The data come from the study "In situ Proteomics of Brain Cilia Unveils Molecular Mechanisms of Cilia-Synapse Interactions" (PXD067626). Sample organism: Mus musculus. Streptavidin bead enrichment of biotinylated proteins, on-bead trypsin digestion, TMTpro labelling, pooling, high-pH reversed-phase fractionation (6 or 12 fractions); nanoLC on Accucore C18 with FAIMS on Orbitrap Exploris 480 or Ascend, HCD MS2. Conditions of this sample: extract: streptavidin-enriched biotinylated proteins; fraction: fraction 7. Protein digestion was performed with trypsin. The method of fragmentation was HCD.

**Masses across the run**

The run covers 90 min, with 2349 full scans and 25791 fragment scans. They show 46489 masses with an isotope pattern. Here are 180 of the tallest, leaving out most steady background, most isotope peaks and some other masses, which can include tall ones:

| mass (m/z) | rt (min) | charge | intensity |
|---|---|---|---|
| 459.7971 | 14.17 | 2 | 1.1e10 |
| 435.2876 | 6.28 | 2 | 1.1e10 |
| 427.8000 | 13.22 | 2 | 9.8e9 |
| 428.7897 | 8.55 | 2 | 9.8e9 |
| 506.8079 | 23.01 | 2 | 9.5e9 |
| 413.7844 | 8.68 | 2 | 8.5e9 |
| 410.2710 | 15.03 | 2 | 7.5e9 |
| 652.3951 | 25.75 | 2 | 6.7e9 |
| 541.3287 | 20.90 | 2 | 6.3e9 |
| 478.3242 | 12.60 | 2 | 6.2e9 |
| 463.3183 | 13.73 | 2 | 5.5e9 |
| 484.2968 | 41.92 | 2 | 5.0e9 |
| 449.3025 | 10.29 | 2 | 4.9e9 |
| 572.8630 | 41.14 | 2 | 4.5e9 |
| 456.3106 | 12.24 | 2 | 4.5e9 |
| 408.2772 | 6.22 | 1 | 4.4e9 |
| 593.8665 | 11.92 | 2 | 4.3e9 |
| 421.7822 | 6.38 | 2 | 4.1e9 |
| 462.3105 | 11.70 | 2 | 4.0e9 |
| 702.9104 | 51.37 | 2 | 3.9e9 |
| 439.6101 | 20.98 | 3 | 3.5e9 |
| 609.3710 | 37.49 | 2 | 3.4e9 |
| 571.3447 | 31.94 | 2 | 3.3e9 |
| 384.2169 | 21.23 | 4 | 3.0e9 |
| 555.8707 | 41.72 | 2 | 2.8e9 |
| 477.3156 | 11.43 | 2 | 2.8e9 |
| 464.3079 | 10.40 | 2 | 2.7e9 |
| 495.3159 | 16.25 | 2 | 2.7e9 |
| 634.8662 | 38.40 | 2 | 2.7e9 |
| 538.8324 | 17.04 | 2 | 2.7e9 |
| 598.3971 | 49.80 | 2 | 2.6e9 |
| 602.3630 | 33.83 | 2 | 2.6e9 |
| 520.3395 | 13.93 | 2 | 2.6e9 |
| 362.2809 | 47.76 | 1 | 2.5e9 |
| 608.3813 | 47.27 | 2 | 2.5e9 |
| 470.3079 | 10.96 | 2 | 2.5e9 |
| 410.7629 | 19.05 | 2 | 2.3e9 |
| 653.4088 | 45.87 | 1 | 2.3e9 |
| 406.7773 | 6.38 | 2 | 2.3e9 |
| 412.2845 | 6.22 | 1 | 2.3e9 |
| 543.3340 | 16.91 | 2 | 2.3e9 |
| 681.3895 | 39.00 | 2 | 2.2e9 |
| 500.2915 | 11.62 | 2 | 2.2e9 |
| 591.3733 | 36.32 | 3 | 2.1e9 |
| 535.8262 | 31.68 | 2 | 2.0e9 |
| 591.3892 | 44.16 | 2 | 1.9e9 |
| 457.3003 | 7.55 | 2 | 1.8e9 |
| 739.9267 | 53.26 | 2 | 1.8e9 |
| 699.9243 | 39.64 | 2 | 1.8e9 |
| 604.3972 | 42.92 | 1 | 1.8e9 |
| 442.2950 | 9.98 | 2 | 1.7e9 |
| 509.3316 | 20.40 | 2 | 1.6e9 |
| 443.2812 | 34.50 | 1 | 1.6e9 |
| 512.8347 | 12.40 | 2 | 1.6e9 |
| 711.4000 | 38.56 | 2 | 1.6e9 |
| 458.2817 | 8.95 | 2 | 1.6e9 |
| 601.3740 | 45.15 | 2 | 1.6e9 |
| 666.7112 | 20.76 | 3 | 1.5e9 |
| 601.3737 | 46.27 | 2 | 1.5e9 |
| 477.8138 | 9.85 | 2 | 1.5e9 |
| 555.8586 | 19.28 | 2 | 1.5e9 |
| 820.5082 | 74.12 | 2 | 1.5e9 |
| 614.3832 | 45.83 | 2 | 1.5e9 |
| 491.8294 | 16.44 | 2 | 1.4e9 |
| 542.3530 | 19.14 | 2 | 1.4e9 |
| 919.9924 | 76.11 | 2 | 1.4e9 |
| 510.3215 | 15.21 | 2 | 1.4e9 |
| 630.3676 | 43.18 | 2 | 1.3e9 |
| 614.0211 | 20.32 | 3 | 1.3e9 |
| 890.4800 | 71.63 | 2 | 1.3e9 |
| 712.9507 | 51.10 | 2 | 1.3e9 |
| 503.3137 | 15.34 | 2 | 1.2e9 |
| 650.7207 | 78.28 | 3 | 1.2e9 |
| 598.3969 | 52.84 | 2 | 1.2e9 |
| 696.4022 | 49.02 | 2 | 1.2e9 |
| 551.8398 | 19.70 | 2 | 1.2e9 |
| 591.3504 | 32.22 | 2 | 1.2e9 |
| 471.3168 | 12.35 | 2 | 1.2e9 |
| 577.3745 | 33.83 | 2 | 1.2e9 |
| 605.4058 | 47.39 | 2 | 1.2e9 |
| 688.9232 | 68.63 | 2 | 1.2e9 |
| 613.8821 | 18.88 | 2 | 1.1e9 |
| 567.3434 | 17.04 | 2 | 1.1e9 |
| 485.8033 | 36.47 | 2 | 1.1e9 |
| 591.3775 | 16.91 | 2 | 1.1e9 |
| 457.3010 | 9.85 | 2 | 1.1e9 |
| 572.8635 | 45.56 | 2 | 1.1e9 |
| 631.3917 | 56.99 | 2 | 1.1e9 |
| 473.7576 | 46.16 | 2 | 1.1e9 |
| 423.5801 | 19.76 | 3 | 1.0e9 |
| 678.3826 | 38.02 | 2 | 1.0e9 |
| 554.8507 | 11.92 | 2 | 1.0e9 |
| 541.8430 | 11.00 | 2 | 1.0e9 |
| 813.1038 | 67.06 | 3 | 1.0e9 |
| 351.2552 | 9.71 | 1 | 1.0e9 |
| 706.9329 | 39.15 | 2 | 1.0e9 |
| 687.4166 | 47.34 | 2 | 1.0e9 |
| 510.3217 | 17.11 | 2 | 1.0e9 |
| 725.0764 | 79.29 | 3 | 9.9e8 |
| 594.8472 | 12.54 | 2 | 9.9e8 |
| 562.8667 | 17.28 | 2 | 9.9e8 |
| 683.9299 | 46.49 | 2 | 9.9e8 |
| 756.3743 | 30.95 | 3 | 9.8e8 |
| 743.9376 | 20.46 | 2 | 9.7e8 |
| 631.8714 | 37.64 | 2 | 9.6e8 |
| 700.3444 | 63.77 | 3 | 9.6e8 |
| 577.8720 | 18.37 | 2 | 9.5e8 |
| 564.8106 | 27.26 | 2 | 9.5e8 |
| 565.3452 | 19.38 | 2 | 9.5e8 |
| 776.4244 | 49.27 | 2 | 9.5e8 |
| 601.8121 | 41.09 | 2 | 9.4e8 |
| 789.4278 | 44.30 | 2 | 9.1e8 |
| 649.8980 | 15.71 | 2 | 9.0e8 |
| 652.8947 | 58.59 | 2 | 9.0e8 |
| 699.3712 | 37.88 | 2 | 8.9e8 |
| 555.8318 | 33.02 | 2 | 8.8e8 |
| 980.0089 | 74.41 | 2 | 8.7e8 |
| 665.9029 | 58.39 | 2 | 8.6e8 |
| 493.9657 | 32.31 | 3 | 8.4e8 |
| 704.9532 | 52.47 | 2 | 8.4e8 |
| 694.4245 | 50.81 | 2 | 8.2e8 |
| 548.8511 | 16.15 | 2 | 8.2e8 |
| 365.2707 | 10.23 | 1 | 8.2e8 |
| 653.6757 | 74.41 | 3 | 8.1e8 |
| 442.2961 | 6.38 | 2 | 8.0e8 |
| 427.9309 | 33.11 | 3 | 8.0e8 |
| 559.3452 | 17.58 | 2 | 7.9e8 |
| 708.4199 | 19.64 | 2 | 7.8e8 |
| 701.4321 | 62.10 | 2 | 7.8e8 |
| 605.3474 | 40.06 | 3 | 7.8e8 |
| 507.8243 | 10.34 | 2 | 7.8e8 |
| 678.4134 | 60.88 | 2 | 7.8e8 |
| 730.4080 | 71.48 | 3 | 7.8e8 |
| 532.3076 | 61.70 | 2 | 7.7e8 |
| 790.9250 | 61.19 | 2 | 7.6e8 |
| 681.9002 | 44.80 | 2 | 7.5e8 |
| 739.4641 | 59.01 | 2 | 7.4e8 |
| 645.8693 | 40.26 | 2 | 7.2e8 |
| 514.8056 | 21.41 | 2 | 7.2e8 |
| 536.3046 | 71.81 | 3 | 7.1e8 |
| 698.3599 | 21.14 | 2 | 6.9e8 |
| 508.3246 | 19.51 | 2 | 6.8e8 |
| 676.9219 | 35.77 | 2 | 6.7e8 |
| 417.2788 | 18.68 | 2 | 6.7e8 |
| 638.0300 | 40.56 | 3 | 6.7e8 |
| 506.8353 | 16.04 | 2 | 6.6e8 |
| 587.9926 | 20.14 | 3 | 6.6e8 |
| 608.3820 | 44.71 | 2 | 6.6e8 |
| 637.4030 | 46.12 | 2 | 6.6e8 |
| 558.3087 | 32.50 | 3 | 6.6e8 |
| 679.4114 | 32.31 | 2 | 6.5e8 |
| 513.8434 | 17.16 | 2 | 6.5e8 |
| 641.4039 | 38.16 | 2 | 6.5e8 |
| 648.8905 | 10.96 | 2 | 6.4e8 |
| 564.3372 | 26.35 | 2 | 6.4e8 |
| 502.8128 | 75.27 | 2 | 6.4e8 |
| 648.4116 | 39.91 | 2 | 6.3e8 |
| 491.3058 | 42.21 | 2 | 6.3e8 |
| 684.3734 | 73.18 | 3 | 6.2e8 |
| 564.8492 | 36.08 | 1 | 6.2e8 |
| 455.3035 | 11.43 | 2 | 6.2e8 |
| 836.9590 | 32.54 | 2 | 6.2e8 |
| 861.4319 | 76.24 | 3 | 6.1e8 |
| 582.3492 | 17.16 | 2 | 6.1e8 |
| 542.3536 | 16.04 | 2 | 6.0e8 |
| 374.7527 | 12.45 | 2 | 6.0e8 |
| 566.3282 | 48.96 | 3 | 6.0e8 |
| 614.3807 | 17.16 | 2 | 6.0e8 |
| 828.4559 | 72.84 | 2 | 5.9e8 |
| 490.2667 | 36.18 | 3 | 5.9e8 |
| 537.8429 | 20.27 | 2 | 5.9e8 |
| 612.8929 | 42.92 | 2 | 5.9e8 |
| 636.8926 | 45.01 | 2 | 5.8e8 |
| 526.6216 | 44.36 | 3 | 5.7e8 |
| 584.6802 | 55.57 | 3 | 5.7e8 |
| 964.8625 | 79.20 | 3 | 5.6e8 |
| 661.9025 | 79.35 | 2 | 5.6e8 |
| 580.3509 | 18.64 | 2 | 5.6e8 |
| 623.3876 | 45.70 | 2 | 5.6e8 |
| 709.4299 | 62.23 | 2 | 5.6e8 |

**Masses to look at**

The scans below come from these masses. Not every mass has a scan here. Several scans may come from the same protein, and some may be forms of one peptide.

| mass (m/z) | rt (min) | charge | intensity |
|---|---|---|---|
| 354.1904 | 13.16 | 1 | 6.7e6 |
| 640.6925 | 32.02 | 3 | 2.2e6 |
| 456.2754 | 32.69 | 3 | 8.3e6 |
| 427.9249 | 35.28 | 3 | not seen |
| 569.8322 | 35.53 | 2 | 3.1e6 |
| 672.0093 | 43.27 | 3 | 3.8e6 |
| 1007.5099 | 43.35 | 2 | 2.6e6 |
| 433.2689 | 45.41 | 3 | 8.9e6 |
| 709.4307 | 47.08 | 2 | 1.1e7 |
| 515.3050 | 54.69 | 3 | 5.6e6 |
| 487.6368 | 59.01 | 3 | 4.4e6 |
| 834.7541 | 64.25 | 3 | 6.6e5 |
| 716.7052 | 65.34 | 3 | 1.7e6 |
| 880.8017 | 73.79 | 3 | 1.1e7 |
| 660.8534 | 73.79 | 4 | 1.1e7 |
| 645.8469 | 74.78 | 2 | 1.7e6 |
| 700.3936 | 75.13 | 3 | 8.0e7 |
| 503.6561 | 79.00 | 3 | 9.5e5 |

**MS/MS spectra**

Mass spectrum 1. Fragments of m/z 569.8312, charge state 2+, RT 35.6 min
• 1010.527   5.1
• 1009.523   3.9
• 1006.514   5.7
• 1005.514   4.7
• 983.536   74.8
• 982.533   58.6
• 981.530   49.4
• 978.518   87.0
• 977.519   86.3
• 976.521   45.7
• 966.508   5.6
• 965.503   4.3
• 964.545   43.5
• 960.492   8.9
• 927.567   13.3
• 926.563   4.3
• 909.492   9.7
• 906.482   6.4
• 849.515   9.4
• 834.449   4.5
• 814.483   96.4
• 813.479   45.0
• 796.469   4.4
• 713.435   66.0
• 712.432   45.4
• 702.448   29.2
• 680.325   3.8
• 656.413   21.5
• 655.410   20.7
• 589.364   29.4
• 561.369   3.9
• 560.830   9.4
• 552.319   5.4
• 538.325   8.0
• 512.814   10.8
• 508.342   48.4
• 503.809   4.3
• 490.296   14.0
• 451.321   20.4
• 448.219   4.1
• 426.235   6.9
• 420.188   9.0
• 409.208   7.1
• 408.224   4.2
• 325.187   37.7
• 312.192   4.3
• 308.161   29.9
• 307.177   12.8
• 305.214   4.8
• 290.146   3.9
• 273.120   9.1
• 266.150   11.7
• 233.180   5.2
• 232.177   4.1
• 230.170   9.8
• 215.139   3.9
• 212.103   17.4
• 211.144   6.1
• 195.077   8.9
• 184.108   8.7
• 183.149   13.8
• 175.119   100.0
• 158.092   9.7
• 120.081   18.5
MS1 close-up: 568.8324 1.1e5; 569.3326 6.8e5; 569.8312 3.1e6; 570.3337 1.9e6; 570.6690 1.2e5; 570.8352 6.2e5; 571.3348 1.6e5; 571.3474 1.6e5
Fragment assignments: imm F (120.081), y1-NH3 (158.092), y1 (175.119), y2-NH3 (273.120), y2 (290.146), cleaved tag (305.214), y5^2 (325.187), y3-NH3 (420.188), b2 (490.296), precursor-H2O^2 (560.830), a3 (561.369), b3 (589.364), b4 (702.448), b5 (849.515), b6 (964.545)
Candidates, best first:
  (tmtpro)-GQVLFDR: confident
Protein: Band 4.1-like protein 2 (Epb41l2, O70318)

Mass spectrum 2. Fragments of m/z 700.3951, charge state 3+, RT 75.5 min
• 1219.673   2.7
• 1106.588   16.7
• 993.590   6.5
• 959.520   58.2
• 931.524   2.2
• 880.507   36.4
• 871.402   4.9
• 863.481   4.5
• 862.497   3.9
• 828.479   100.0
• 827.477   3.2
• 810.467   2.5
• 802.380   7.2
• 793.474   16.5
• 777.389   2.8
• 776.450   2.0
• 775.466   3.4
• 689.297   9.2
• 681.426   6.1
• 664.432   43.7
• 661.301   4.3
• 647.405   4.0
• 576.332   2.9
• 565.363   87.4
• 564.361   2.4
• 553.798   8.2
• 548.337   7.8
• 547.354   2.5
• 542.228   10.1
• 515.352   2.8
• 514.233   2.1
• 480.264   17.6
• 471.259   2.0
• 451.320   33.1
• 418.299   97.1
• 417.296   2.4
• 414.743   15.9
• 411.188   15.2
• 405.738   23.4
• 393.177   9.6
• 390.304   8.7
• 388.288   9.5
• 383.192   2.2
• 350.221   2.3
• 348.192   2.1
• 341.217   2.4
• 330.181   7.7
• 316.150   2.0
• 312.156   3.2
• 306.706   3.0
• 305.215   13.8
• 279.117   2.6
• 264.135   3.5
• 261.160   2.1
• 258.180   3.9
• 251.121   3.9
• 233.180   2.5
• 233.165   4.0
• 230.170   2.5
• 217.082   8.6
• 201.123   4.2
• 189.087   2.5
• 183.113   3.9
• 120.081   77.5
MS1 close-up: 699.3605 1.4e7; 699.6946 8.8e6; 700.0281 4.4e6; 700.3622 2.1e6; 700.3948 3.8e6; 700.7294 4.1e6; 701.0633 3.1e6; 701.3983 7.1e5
Fragment assignments: imm F (120.081), internal LS-H2O (183.113), internal SE-CO (189.087), internal LS (201.123), internal SE (217.082), internal FL-CO (233.165), internal MF-CO (251.121), internal FL (261.160), internal MF (279.117), cleaved tag (305.215), internal SEV (316.150), internal FLS-H2O (330.181), internal FLS (348.192), a1 (390.304), internal PPSE (411.188), b1 (418.299), y1 (451.320), b2 (515.352), internal PPSEM (542.228), y2-H2O (547.354), y2-NH3 (548.337), y2 (565.363), y3-NH3 (647.405), y3 (664.432), b4-H2O (681.426), internal PPSEMF (689.297), y4-H2O (775.466), y4-NH3 (776.450), y4 (793.474), b5-H2O (810.467), b5 (828.479), y5-H2O (862.497), y5-NH3 (863.481), y5 (880.507), a6 (931.524), b6 (959.520), y6 (993.590), b7 (1106.588), b8 (1219.673)
Candidates, best first:
  (tmtpro)-IPPSEMFLSEVNK(tmtpro): confident
Protein: Cysteine--tRNA ligase, cytoplasmic (Cars1, Q9ER72)

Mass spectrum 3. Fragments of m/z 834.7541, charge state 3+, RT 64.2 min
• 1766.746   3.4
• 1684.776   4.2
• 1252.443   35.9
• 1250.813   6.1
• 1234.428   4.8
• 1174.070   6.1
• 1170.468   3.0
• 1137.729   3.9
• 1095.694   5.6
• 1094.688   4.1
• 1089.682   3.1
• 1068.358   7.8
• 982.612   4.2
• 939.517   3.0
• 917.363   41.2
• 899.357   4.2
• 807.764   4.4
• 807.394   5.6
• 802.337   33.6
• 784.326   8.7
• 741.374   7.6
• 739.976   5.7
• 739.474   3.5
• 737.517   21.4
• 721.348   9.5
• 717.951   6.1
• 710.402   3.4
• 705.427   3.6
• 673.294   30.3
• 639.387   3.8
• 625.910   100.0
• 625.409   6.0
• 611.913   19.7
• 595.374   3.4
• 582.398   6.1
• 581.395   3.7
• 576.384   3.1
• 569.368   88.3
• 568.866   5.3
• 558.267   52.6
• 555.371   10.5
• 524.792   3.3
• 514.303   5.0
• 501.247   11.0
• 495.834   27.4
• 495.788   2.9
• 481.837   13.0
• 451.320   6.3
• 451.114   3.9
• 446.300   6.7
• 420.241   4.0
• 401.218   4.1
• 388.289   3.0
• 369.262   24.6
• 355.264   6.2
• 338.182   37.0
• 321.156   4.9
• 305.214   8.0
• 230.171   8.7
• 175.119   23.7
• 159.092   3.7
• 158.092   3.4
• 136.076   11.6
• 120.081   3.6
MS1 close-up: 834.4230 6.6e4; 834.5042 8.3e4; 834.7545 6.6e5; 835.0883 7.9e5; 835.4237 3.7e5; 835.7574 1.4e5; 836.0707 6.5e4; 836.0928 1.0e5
Fragment assignments: imm F (120.081), imm Y (136.076), y1-NH3 (158.092), y1 (175.119), cleaved tag (305.214), y2-NH3 (321.156), y2 (338.182), b1^2 (369.262), internal PGVF (401.218), b3^2 (446.300), internal PSC(triox)D (451.114), b4^2 (495.834), y3 (501.247), internal PGVFI (514.303), y4 (558.267), b5^2 (569.368), b6^2 (625.910), y5 (673.294), b8^2 (717.951), b1 (737.517), y6-H2O (784.326), y6 (802.337), y7-H2O (899.357), y7 (917.363), y8 (1068.358), b5 (1137.729), y10-H2O (1234.428), b6 (1250.813), y10 (1252.443)
Candidates, best first:
  (tmtpro)-K(tmtpro)PGVFIPSC(triox)DEDGYYR: probable
Protein: Testican-2 (Spock2, Q9ER58)

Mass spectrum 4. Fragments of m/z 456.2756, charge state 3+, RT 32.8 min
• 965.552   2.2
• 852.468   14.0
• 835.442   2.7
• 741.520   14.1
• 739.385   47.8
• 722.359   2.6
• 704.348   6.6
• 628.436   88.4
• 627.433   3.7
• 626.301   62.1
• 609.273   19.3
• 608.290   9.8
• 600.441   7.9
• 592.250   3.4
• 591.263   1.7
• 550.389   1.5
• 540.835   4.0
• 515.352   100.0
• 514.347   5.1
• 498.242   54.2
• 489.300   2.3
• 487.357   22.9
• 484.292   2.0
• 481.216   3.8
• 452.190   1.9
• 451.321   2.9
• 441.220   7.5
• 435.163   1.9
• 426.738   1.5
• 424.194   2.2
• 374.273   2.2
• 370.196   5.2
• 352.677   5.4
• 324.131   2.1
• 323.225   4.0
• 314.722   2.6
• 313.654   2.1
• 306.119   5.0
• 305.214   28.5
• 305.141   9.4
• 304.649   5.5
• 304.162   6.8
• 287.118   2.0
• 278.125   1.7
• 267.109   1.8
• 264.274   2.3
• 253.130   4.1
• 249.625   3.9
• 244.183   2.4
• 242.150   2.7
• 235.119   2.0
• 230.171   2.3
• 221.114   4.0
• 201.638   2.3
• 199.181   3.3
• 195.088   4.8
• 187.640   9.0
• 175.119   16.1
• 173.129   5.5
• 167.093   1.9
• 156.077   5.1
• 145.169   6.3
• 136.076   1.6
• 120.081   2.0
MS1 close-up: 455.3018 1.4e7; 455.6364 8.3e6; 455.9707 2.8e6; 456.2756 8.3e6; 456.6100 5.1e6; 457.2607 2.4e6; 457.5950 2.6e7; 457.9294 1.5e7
Fragment assignments: internal GH-CO (167.093), y1 (175.119), internal GH (195.088), y3^2 (221.114), internal LQ (242.150), y4^2 (249.625), internal HE (267.109), y2 (304.162), y5-H2O^2 (304.649), y5-NH3^2 (305.141), cleaved tag (305.214), internal GHE-H2O (306.119), y5^2 (313.654), internal GHE (324.131), y6^2 (370.196), a1 (374.273), y3-NH3 (424.194), y7^2 (426.738), y3 (441.220), internal QGHE (452.190), y4-NH3 (481.216), a2 (487.357), y4 (498.242), b2 (515.352), a3 (600.441), y5-H2O (608.290), y5-NH3 (609.273), y5 (626.301), b3 (628.436), y6-NH3 (722.359), y6 (739.385), b4 (741.520), y7-NH3 (835.442), y7 (852.468), y8 (965.552)
Candidates, best first:
  (tmtpro)-PILLQGHER: confident
Protein: Eukaryotic translation initiation factor 3 subunit I (Eif3i, Q9QZD9)

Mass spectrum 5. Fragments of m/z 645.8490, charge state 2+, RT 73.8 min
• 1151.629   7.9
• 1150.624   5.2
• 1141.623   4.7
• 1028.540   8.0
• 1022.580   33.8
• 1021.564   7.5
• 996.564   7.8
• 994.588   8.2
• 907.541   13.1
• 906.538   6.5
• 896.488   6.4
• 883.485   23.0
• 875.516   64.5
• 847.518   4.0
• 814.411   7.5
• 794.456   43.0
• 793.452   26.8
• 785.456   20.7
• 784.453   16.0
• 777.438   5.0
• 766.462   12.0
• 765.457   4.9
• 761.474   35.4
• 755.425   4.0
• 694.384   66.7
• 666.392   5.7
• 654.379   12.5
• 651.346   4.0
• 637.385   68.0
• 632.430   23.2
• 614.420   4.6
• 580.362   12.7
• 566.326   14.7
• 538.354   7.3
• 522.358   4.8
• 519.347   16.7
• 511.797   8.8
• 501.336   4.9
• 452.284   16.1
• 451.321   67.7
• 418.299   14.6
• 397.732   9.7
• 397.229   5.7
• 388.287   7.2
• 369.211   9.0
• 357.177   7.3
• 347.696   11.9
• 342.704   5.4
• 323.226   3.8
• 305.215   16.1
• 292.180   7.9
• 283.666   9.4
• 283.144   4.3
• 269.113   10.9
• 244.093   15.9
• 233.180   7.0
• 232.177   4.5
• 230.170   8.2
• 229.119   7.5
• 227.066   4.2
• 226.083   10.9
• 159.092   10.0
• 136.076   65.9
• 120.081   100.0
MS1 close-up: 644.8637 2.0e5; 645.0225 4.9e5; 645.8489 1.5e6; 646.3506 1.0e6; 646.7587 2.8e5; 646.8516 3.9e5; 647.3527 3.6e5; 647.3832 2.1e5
Fragment assignments: imm F (120.081), imm Y (136.076), y2 (269.113), cleaved tag (305.215), internal LEN (357.177), b1 (418.299), b2-H2O (501.336), b2 (519.347), b3-H2O (614.420), b3 (632.430), b4 (761.474), a5 (847.518), b5 (875.516), a6 (994.588), b6 (1022.580)
Candidates, best first:
  (tmtpro)-LTLENFYS: confident
Protein: Serine/threonine-protein kinase 38-like (Stk38l, Q7TSE6)

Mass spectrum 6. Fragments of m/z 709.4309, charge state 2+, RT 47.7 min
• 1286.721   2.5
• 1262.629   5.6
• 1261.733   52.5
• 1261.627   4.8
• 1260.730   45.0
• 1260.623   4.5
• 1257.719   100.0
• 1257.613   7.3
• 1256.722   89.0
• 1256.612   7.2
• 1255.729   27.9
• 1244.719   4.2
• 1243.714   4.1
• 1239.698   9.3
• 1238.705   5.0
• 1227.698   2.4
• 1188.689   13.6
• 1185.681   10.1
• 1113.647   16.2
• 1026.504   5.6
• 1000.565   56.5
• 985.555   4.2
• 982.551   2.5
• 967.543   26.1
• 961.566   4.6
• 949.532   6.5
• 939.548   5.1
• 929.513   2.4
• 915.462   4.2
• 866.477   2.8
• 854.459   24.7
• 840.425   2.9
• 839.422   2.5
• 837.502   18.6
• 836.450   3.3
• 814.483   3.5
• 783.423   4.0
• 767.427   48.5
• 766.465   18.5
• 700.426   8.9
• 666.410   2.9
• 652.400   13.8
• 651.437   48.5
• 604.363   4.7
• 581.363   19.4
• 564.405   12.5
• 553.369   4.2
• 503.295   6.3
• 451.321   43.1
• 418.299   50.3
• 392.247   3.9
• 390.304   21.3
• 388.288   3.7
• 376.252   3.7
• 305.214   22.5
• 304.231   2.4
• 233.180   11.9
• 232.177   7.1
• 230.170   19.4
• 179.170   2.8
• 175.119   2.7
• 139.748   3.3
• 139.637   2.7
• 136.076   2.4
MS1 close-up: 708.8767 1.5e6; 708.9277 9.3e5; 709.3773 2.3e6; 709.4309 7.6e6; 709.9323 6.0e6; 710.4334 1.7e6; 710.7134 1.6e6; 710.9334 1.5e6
Fragment assignments: imm Y (136.076), cleaved tag (305.214), a1 (390.304), b1 (418.299), y1 (451.321), a2 (553.369), y2 (564.405), b2 (581.363), y3 (651.437), b3 (652.400), precursor-H2O^2 (700.426), y4 (766.465), b4 (767.427), b5-H2O (836.450), y5 (837.502), b5 (854.459), a6 (939.548), b6-H2O (949.532), b6 (967.543), y6-H2O (982.551), y6 (1000.565)
Candidates, best first:
  (tmtpro)-IYADSLK(tmtpro): probable

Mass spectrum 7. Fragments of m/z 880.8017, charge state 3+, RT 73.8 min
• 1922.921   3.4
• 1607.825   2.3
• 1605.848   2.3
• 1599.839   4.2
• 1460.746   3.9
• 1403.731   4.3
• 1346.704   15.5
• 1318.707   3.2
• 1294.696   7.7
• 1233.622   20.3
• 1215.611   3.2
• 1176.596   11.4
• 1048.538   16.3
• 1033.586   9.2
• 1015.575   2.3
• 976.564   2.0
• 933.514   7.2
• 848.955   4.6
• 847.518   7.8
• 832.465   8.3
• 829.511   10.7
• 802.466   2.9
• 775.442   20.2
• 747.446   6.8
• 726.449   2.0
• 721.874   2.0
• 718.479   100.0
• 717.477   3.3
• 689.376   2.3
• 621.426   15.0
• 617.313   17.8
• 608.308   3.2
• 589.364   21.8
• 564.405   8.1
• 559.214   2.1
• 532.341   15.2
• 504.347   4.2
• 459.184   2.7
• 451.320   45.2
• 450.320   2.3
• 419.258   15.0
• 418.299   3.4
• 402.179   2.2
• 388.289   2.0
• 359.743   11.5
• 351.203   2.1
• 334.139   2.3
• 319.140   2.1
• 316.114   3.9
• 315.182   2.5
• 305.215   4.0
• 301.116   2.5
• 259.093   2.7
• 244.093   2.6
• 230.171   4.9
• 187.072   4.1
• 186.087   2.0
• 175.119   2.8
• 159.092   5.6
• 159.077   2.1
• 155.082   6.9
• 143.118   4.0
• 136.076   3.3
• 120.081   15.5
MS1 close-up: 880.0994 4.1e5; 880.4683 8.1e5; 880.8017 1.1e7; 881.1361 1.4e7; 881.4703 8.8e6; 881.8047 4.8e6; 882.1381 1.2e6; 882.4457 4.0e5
Fragment assignments: imm F (120.081), internal PG (155.082), internal GT (159.077), imm W (159.092), internal QG (186.087), internal GE (187.072), internal DQ (244.093), internal EE (259.093), internal DQG (301.116), cleaved tag (305.215), internal GEE (316.114), internal GGFG (319.140), internal FGE (334.139), y4^2 (359.743), internal GWGT (402.179), b1 (419.258), y1 (451.320), a2 (504.347), b2 (532.341), y2 (564.405), b3 (589.364), y3 (621.426), y4 (718.479), a4 (747.446), b4 (775.442), y5-H2O (829.511), b5 (832.465), y5 (847.518), b6 (933.514), y6 (976.564), y7-H2O (1015.575), y7 (1033.586), b7 (1048.538), b8 (1176.596), b9-H2O (1215.611), b9 (1233.622), y10 (1294.696), a10 (1318.707), b10 (1346.704), b11 (1403.731), b12 (1460.746), b13 (1607.825), b16 (1922.921)
Candidates, best first:
  (tmtpro)-NIGWGTDQGIGGFGEEPGIK(tmtpro): confident
Protein: Immediate early response 3-interacting protein 1 (Ier3ip1, Q9CR20)

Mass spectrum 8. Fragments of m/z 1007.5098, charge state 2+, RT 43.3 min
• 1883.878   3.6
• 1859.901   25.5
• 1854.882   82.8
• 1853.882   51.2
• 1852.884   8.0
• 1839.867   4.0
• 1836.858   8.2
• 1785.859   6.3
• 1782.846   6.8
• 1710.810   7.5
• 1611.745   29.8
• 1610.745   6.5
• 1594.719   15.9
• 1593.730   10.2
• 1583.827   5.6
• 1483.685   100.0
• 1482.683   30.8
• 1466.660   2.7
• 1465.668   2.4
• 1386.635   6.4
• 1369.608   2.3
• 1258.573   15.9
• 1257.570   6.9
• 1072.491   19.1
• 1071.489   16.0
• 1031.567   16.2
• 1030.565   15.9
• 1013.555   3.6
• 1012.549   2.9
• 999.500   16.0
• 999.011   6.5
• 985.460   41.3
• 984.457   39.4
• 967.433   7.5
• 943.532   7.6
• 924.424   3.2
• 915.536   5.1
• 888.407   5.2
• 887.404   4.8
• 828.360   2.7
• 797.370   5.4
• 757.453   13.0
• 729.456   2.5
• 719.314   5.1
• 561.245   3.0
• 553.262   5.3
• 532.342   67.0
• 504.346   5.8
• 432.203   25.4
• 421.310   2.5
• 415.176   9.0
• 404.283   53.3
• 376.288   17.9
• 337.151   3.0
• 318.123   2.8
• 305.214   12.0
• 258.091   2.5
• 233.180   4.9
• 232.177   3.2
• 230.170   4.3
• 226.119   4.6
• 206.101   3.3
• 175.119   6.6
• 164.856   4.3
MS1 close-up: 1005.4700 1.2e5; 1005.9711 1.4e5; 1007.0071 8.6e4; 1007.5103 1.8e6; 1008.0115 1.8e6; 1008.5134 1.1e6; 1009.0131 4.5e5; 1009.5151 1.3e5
Fragment assignments: y1 (175.119), internal QP (226.119), internal PC(cam) (258.091), cleaved tag (305.214), y2-NH3 (318.123), a1 (376.288), b1 (404.283), y3-NH3 (415.176), y3 (432.203), a2 (504.346), b2 (532.342), internal PPAGTE (553.262), y4 (561.245), y6 (719.314), a4 (729.456), b4 (757.453), y8 (887.404), y8 iso1 (888.407), a5 (915.536), b5 (943.532), y9-NH3 (967.433), y9 (984.457), y9 iso1 (985.460), b6-H2O (1012.549), b6-H2O iso1 (1013.555), b6 (1030.565), b6 iso1 (1031.567), y10 (1071.489), y10 iso1 (1072.491), y11 (1257.570), y13 (1482.683), y14 (1610.745)
Candidates, best first:
  (tmtpro)-VQPQWSPPAGTEPC(cam)R: confident
Protein: Cysteine--tRNA ligase, cytoplasmic (Cars1, Q9ER72)

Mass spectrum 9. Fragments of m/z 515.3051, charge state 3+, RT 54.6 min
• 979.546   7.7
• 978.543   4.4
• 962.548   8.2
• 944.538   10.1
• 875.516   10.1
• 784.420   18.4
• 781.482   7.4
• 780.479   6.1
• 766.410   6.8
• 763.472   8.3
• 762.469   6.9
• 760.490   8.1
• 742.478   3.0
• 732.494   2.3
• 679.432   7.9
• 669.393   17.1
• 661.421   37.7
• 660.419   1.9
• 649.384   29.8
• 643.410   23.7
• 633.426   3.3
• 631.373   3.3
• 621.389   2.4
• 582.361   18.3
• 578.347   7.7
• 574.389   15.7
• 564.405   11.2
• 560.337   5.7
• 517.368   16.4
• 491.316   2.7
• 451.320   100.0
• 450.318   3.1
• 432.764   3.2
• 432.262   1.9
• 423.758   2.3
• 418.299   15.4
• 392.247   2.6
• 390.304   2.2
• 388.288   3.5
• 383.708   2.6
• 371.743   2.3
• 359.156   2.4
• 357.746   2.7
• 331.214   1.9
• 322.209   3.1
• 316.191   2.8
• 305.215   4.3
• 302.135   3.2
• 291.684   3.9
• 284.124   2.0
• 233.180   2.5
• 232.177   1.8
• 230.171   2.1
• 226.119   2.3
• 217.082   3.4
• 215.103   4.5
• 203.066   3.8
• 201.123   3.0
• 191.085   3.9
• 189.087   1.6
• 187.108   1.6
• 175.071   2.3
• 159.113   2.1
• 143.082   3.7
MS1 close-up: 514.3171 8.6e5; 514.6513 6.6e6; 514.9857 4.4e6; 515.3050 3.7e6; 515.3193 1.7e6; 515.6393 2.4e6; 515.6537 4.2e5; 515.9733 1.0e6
Fragment assignments: internal SV-CO (159.113), internal DS-CO (175.071), internal SV (187.108), internal DS (203.066), internal VD (215.103), internal SVD-H2O (284.124), y2^2 (291.684), internal SVD (302.135), cleaved tag (305.215), internal GSVD (359.156), y4-H2O^2 (383.708), a1 (390.304), b1 (418.299), y1 (451.320), b2 (517.368), b3 (574.389), y2 (582.361), a4 (633.426), b4-H2O (643.410), b4 (661.421), y3 (669.393), a5 (732.494), b5-H2O (742.478), b5 (760.490), y4-H2O (766.410), y4 (784.420), b6 (875.516), b7-H2O (944.538), b7 (962.548)
Candidates, best first:
  (tmtpro)-LVGSVDSMK(tmtpro): confident
Protein: Brefeldin A-inhibited guanine nucleotide-exchange protein 3 (Arfgef3, Q3UGY8)

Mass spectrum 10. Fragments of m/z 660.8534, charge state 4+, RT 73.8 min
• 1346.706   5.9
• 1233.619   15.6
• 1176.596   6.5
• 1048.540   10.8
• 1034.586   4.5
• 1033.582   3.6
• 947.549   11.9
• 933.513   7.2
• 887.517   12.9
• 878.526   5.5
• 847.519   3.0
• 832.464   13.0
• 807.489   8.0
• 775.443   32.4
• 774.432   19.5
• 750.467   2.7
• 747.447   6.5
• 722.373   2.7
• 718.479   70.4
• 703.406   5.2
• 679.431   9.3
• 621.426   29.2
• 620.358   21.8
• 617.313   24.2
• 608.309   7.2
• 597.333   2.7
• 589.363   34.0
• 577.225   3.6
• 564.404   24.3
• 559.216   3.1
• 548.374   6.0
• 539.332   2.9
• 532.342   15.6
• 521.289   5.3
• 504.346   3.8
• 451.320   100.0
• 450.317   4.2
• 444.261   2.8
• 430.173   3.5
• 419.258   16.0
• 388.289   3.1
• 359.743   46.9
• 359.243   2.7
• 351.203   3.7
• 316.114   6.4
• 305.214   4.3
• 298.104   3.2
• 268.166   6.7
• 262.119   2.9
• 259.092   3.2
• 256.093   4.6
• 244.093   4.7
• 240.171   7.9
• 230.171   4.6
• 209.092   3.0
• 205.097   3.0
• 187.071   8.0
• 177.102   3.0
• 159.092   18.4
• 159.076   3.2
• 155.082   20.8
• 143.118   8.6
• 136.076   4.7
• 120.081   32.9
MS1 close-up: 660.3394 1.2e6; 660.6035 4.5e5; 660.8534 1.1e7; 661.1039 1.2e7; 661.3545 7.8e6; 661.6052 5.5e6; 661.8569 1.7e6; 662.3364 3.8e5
Same neutral mass as scan 7, in a different charge state and at about the same time. Recurring here: scan 7's b10, y1, y2, y3, y4, y4^2, y5 and y7.
Fragment assignments: imm F (120.081), internal PG (155.082), internal GT (159.076), imm W (159.092), internal GF-CO (177.102), internal GE (187.071), internal GF (205.097), internal DQ (244.093), internal EE (259.092), internal GGF (262.119), internal PGI (268.166), internal GEE-H2O (298.104), cleaved tag (305.214), internal GEE (316.114), y4^2 (359.743), b1 (419.258), y1 (451.320), a2 (504.346), b2 (532.342), y2 (564.404), b3 (589.363), y3 (621.426), y4 (718.479), a4 (747.447), b4 (775.443), b5 (832.464), y5 (847.519), b6 (933.513), y7 (1033.582), y7 iso1 (1034.586), b7 (1048.540), b8 (1176.596), b9 (1233.619), b10 (1346.706)
Candidates, best first:
  (tmtpro)-NIGWGTDQGIGGFGEEPGIK(tmtpro): confident
Protein: Immediate early response 3-interacting protein 1 (Ier3ip1, Q9CR20)

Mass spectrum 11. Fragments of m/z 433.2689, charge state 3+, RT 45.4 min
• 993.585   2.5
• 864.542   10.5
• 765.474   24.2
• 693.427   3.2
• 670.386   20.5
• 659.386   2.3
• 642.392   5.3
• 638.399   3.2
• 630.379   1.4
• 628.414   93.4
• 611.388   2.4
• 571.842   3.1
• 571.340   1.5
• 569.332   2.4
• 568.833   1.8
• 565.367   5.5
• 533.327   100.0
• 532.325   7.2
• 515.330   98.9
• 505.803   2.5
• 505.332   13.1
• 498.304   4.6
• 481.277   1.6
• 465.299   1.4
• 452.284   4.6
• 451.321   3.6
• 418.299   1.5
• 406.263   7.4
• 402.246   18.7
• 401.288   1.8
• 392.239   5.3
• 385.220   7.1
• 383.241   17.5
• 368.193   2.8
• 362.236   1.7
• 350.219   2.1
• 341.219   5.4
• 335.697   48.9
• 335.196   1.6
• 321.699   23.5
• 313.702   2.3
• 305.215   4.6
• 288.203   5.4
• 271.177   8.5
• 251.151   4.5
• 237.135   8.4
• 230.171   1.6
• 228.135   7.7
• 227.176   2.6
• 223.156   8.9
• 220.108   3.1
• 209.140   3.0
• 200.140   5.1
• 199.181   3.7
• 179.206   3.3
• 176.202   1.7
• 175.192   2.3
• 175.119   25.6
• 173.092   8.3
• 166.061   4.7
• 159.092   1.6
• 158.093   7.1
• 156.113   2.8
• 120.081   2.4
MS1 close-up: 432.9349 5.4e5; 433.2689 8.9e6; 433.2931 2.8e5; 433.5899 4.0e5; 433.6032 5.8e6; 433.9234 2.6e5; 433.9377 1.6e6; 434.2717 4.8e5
Fragment assignments: y1-NH3 (158.093), y1 (175.119), internal IL-CO (199.181), internal LN-CO (200.140), internal VH-CO (209.140), internal HI-CO (223.156), internal IL (227.176), internal LN (228.135), internal VH (237.135), internal HI (251.151), y2-NH3 (271.177), y2 (288.203), cleaved tag (305.215), b3^2 (335.697), internal ILN (341.219), internal VHI (350.219), y6^2 (383.241), y3-NH3 (385.220), b4^2 (392.239), y3 (402.246), a1 (406.263), y4-NH3 (498.304), a2 (505.332), b6^2 (505.803), y4 (515.330), b2 (533.327), y5-NH3 (611.388), y5 (628.414), a3 (642.392), b3 (670.386), y6 (765.474), y7 (864.542)
Candidates, best first:
  (tmtpro)-EVHILNLR: confident
Protein: Transforming growth factor beta receptor type 3 (Tgfbr3, O88393)

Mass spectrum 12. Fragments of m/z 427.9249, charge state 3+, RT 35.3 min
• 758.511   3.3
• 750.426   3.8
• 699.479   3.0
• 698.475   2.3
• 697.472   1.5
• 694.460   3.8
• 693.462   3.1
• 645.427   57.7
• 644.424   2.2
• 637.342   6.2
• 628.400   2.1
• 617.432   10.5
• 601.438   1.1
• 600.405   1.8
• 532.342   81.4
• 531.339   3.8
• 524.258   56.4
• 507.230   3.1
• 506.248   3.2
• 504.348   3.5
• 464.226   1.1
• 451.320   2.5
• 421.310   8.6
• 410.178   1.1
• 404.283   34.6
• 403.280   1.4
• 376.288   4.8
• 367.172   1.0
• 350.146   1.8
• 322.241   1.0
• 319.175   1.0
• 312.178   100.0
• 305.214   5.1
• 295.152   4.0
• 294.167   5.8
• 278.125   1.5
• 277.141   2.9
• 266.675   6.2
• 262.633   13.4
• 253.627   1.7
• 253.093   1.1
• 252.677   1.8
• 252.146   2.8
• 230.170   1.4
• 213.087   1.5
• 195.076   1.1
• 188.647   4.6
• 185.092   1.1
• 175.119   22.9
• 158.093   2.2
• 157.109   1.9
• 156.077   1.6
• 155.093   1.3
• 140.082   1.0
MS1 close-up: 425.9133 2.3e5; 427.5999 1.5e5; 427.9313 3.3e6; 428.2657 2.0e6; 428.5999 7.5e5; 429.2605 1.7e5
Fragment assignments: y1-H2O (157.109), y1-NH3 (158.093), y1 (175.119), internal PD-CO (185.092), internal PD (213.087), internal DH (253.093), y4-H2O^2 (253.627), y4^2 (262.633), y2-H2O (294.167), y2-NH3 (295.152), cleaved tag (305.214), y2 (312.178), y5^2 (319.175), internal PDH (350.146), a1 (376.288), b1 (404.283), y3-NH3 (410.178), a2 (504.348), y4-H2O (506.248), y4-NH3 (507.230), y4 (524.258), b2 (532.342), a3 (617.432), b3-NH3 (628.400), y5 (637.342), b3 (645.427), y6 (750.426), b4 (758.511)
Candidates, best first:
  (tmtpro)-VQLLPDHR: confident
Protein: Transforming growth factor beta receptor type 3 (Tgfbr3, O88393)

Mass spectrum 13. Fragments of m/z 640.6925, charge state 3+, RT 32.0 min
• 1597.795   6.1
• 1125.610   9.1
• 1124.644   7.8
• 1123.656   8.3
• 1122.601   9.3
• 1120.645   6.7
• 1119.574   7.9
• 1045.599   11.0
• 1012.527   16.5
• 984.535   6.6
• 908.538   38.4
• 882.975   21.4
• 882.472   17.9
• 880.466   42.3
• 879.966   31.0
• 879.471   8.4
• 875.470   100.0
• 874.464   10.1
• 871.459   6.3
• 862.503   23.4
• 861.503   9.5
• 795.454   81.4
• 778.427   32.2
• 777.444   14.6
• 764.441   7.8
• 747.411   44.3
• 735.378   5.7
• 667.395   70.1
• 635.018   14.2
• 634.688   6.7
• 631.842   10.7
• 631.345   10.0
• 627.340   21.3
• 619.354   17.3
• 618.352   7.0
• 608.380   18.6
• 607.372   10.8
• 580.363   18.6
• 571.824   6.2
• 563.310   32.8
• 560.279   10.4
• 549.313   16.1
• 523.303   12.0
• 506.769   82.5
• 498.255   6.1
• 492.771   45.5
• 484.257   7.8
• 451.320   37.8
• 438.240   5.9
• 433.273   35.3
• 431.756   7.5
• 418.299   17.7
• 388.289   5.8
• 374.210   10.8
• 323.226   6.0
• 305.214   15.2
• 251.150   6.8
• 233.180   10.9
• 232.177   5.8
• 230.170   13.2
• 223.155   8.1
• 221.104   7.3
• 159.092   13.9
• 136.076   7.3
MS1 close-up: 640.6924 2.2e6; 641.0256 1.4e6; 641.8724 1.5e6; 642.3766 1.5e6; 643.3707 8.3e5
Fragment assignments: imm W (159.092), internal HI-CO (223.155), internal HI (251.150), cleaved tag (305.214), b1 (433.273), y1 (451.320), b5-NH3^2 (498.255), b5^2 (506.769), y6^2 (523.303), b6^2 (563.310), y2 (580.363), b2 (619.354), b7^2 (627.340), precursor-H2O^3 (634.688), precursor-NH3^3 (635.018), y3 (667.395), b9^2 (735.378), b3 (747.411), y4-H2O (777.444), y4-NH3 (778.427), y4 (795.454), b4 (875.470), y5 (908.538), a5 (984.535), b5 (1012.527), y6 (1045.599), b6 (1125.610)
Candidates, best first:
  (tmtpro)-QWQQHIQSEK(tmtpro): confident
Protein: Zinc finger CCCH type containing 7B (Zc3h7b, F8VPP8)

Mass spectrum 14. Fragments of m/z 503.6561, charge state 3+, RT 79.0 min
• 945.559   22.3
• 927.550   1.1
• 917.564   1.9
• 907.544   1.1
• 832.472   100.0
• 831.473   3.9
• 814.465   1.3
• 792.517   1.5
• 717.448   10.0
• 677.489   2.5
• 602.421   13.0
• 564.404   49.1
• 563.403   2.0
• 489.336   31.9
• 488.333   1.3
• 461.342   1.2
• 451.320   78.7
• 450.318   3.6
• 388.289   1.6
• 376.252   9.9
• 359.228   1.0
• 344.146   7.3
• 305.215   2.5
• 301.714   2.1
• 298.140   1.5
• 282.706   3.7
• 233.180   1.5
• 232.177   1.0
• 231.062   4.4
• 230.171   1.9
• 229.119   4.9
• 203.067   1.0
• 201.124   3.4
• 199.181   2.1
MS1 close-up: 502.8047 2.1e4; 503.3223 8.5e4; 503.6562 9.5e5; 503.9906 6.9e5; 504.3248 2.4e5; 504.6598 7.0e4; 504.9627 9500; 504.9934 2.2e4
Fragment assignments: internal LD-CO (201.124), internal DD-CO (203.067), internal LD (229.119), internal DD (231.062), y2^2 (282.706), cleaved tag (305.215), internal LDD (344.146), b1 (376.252), y1 (451.320), a2 (461.342), b2 (489.336), y2 (564.404), b3 (602.421), y3 (677.489), b4 (717.448), y4 (792.517), b5-H2O (814.465), b5 (832.472), y5 (907.544), a6 (917.564), b6-H2O (927.550), b6 (945.559)
Candidates, best first:
  (tmtpro)-AILDDLLK(tmtpro): confident
Protein: Long-chain-fatty-acid--CoA ligase 1 (Acsl1, P41216)

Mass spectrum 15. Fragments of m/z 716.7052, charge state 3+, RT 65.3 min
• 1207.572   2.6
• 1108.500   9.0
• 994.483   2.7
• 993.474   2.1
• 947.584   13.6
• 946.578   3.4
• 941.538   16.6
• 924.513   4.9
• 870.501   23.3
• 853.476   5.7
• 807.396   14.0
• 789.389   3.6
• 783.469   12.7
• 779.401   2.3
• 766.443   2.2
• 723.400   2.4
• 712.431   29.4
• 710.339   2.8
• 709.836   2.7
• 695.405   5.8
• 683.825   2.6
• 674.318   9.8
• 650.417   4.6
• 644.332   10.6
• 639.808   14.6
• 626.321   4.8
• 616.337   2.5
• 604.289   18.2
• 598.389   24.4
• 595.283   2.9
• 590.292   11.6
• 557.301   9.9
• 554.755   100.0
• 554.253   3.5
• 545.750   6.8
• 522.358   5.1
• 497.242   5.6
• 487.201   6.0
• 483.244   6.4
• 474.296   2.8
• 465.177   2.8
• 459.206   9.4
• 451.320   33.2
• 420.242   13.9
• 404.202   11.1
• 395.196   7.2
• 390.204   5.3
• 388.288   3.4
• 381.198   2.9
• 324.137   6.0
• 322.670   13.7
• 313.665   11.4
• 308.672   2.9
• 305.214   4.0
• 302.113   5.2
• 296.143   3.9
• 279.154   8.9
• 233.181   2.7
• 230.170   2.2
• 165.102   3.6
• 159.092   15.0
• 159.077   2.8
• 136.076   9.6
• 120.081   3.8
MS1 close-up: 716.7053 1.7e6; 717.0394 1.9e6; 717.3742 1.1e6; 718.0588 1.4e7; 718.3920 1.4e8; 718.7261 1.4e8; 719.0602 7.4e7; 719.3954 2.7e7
Fragment assignments: imm F (120.081), imm Y (136.076), internal AS (159.077), imm W (159.092), b2^2 (279.154), internal WD (302.113), cleaved tag (305.214), b3-H2O^2 (313.665), b3^2 (322.670), b4-H2O^2 (395.196), b4^2 (404.202), b1 (420.242), y1 (451.320), internal YWD (465.177), b5^2 (497.242), b6-H2O^2 (545.750), b6^2 (554.755), b2 (557.301), b7-H2O^2 (595.283), y2 (598.389), b7^2 (604.289), a3 (616.337), b3-H2O (626.321), b8^2 (639.808), b3 (644.332), b9-H2O^2 (674.318), y3-NH3 (695.405), b10-H2O^2 (709.836), b10-H2O^2 iso1 (710.339), y3 (712.431), y4-NH3 (766.443), a4 (779.401), y4 (783.469), b4-H2O (789.389), b4 (807.396), y5-NH3 (853.476), y5 (870.501), y6-NH3 (924.513), y6 (941.538), b5 (993.474), b5 iso1 (994.483), b6 (1108.500), b7 (1207.572)
Candidates, best first:
  (tmtpro)-DHSYWDVASANFK(tmtpro): confident
Protein: Brefeldin A-inhibited guanine nucleotide-exchange protein 3 (Arfgef3, Q3UGY8)

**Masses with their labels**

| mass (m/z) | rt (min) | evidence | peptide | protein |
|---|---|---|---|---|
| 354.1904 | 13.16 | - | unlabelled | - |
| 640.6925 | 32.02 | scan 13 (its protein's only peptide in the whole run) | (tmtpro)-QWQQHIQSEK(tmtpro) | Zc3h7b (rests on one peptide) |
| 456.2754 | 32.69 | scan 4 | (tmtpro)-PILLQGHER | Eif3i |
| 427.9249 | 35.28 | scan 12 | (tmtpro)-VQLLPDHR | Tgfbr3 |
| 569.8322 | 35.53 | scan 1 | (tmtpro)-GQVLFDR | Epb41l2 |
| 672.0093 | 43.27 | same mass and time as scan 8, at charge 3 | (tmtpro)-VQPQWSPPAGTEPC(cam)R | Cars1 |
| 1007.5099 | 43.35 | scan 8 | (tmtpro)-VQPQWSPPAGTEPC(cam)R | Cars1 |
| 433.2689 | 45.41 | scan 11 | (tmtpro)-EVHILNLR | Tgfbr3 |
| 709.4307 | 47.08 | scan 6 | (tmtpro)-IYADSLK(tmtpro) | - |
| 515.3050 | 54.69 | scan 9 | (tmtpro)-LVGSVDSMK(tmtpro) | Arfgef3 |
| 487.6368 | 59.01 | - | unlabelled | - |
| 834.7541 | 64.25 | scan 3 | (tmtpro)-K(tmtpro)PGVFIPSC(triox)DEDGYYR | Spock2 |
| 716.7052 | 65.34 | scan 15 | (tmtpro)-DHSYWDVASANFK(tmtpro) | Arfgef3 |
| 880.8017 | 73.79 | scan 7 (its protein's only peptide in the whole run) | (tmtpro)-NIGWGTDQGIGGFGEEPGIK(tmtpro) | Ier3ip1 (rests on one peptide) |
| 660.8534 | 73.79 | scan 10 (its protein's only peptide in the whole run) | (tmtpro)-NIGWGTDQGIGGFGEEPGIK(tmtpro) | Ier3ip1 (rests on one peptide) |
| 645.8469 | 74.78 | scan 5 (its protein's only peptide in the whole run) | (tmtpro)-LTLENFYS | Stk38l (rests on one peptide) |
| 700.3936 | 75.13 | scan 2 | (tmtpro)-IPPSEMFLSEVNK(tmtpro) | Cars1 |
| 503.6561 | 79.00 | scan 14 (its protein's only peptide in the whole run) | (tmtpro)-AILDDLLK(tmtpro) | Acsl1 (rests on one peptide) |

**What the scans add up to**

- Scans 2 and 8: 2 peptides of Cysteine--tRNA ligase, cytoplasmic (Cars1, Q9ER72). These scans cover residues 97-111 and 768-780 of its 831 residues.
- Scans 9 and 15: 2 peptides of Brefeldin A-inhibited guanine nucleotide-exchange protein 3 (Arfgef3, Q3UGY8). These scans cover residues 332-340 and 1513-1525 of its 2170 residues.
- Scans 11 and 12: 2 peptides of Transforming growth factor beta receptor type 3 (Tgfbr3, O88393). These scans cover residues 65-72 and 431-438 of its 850 residues.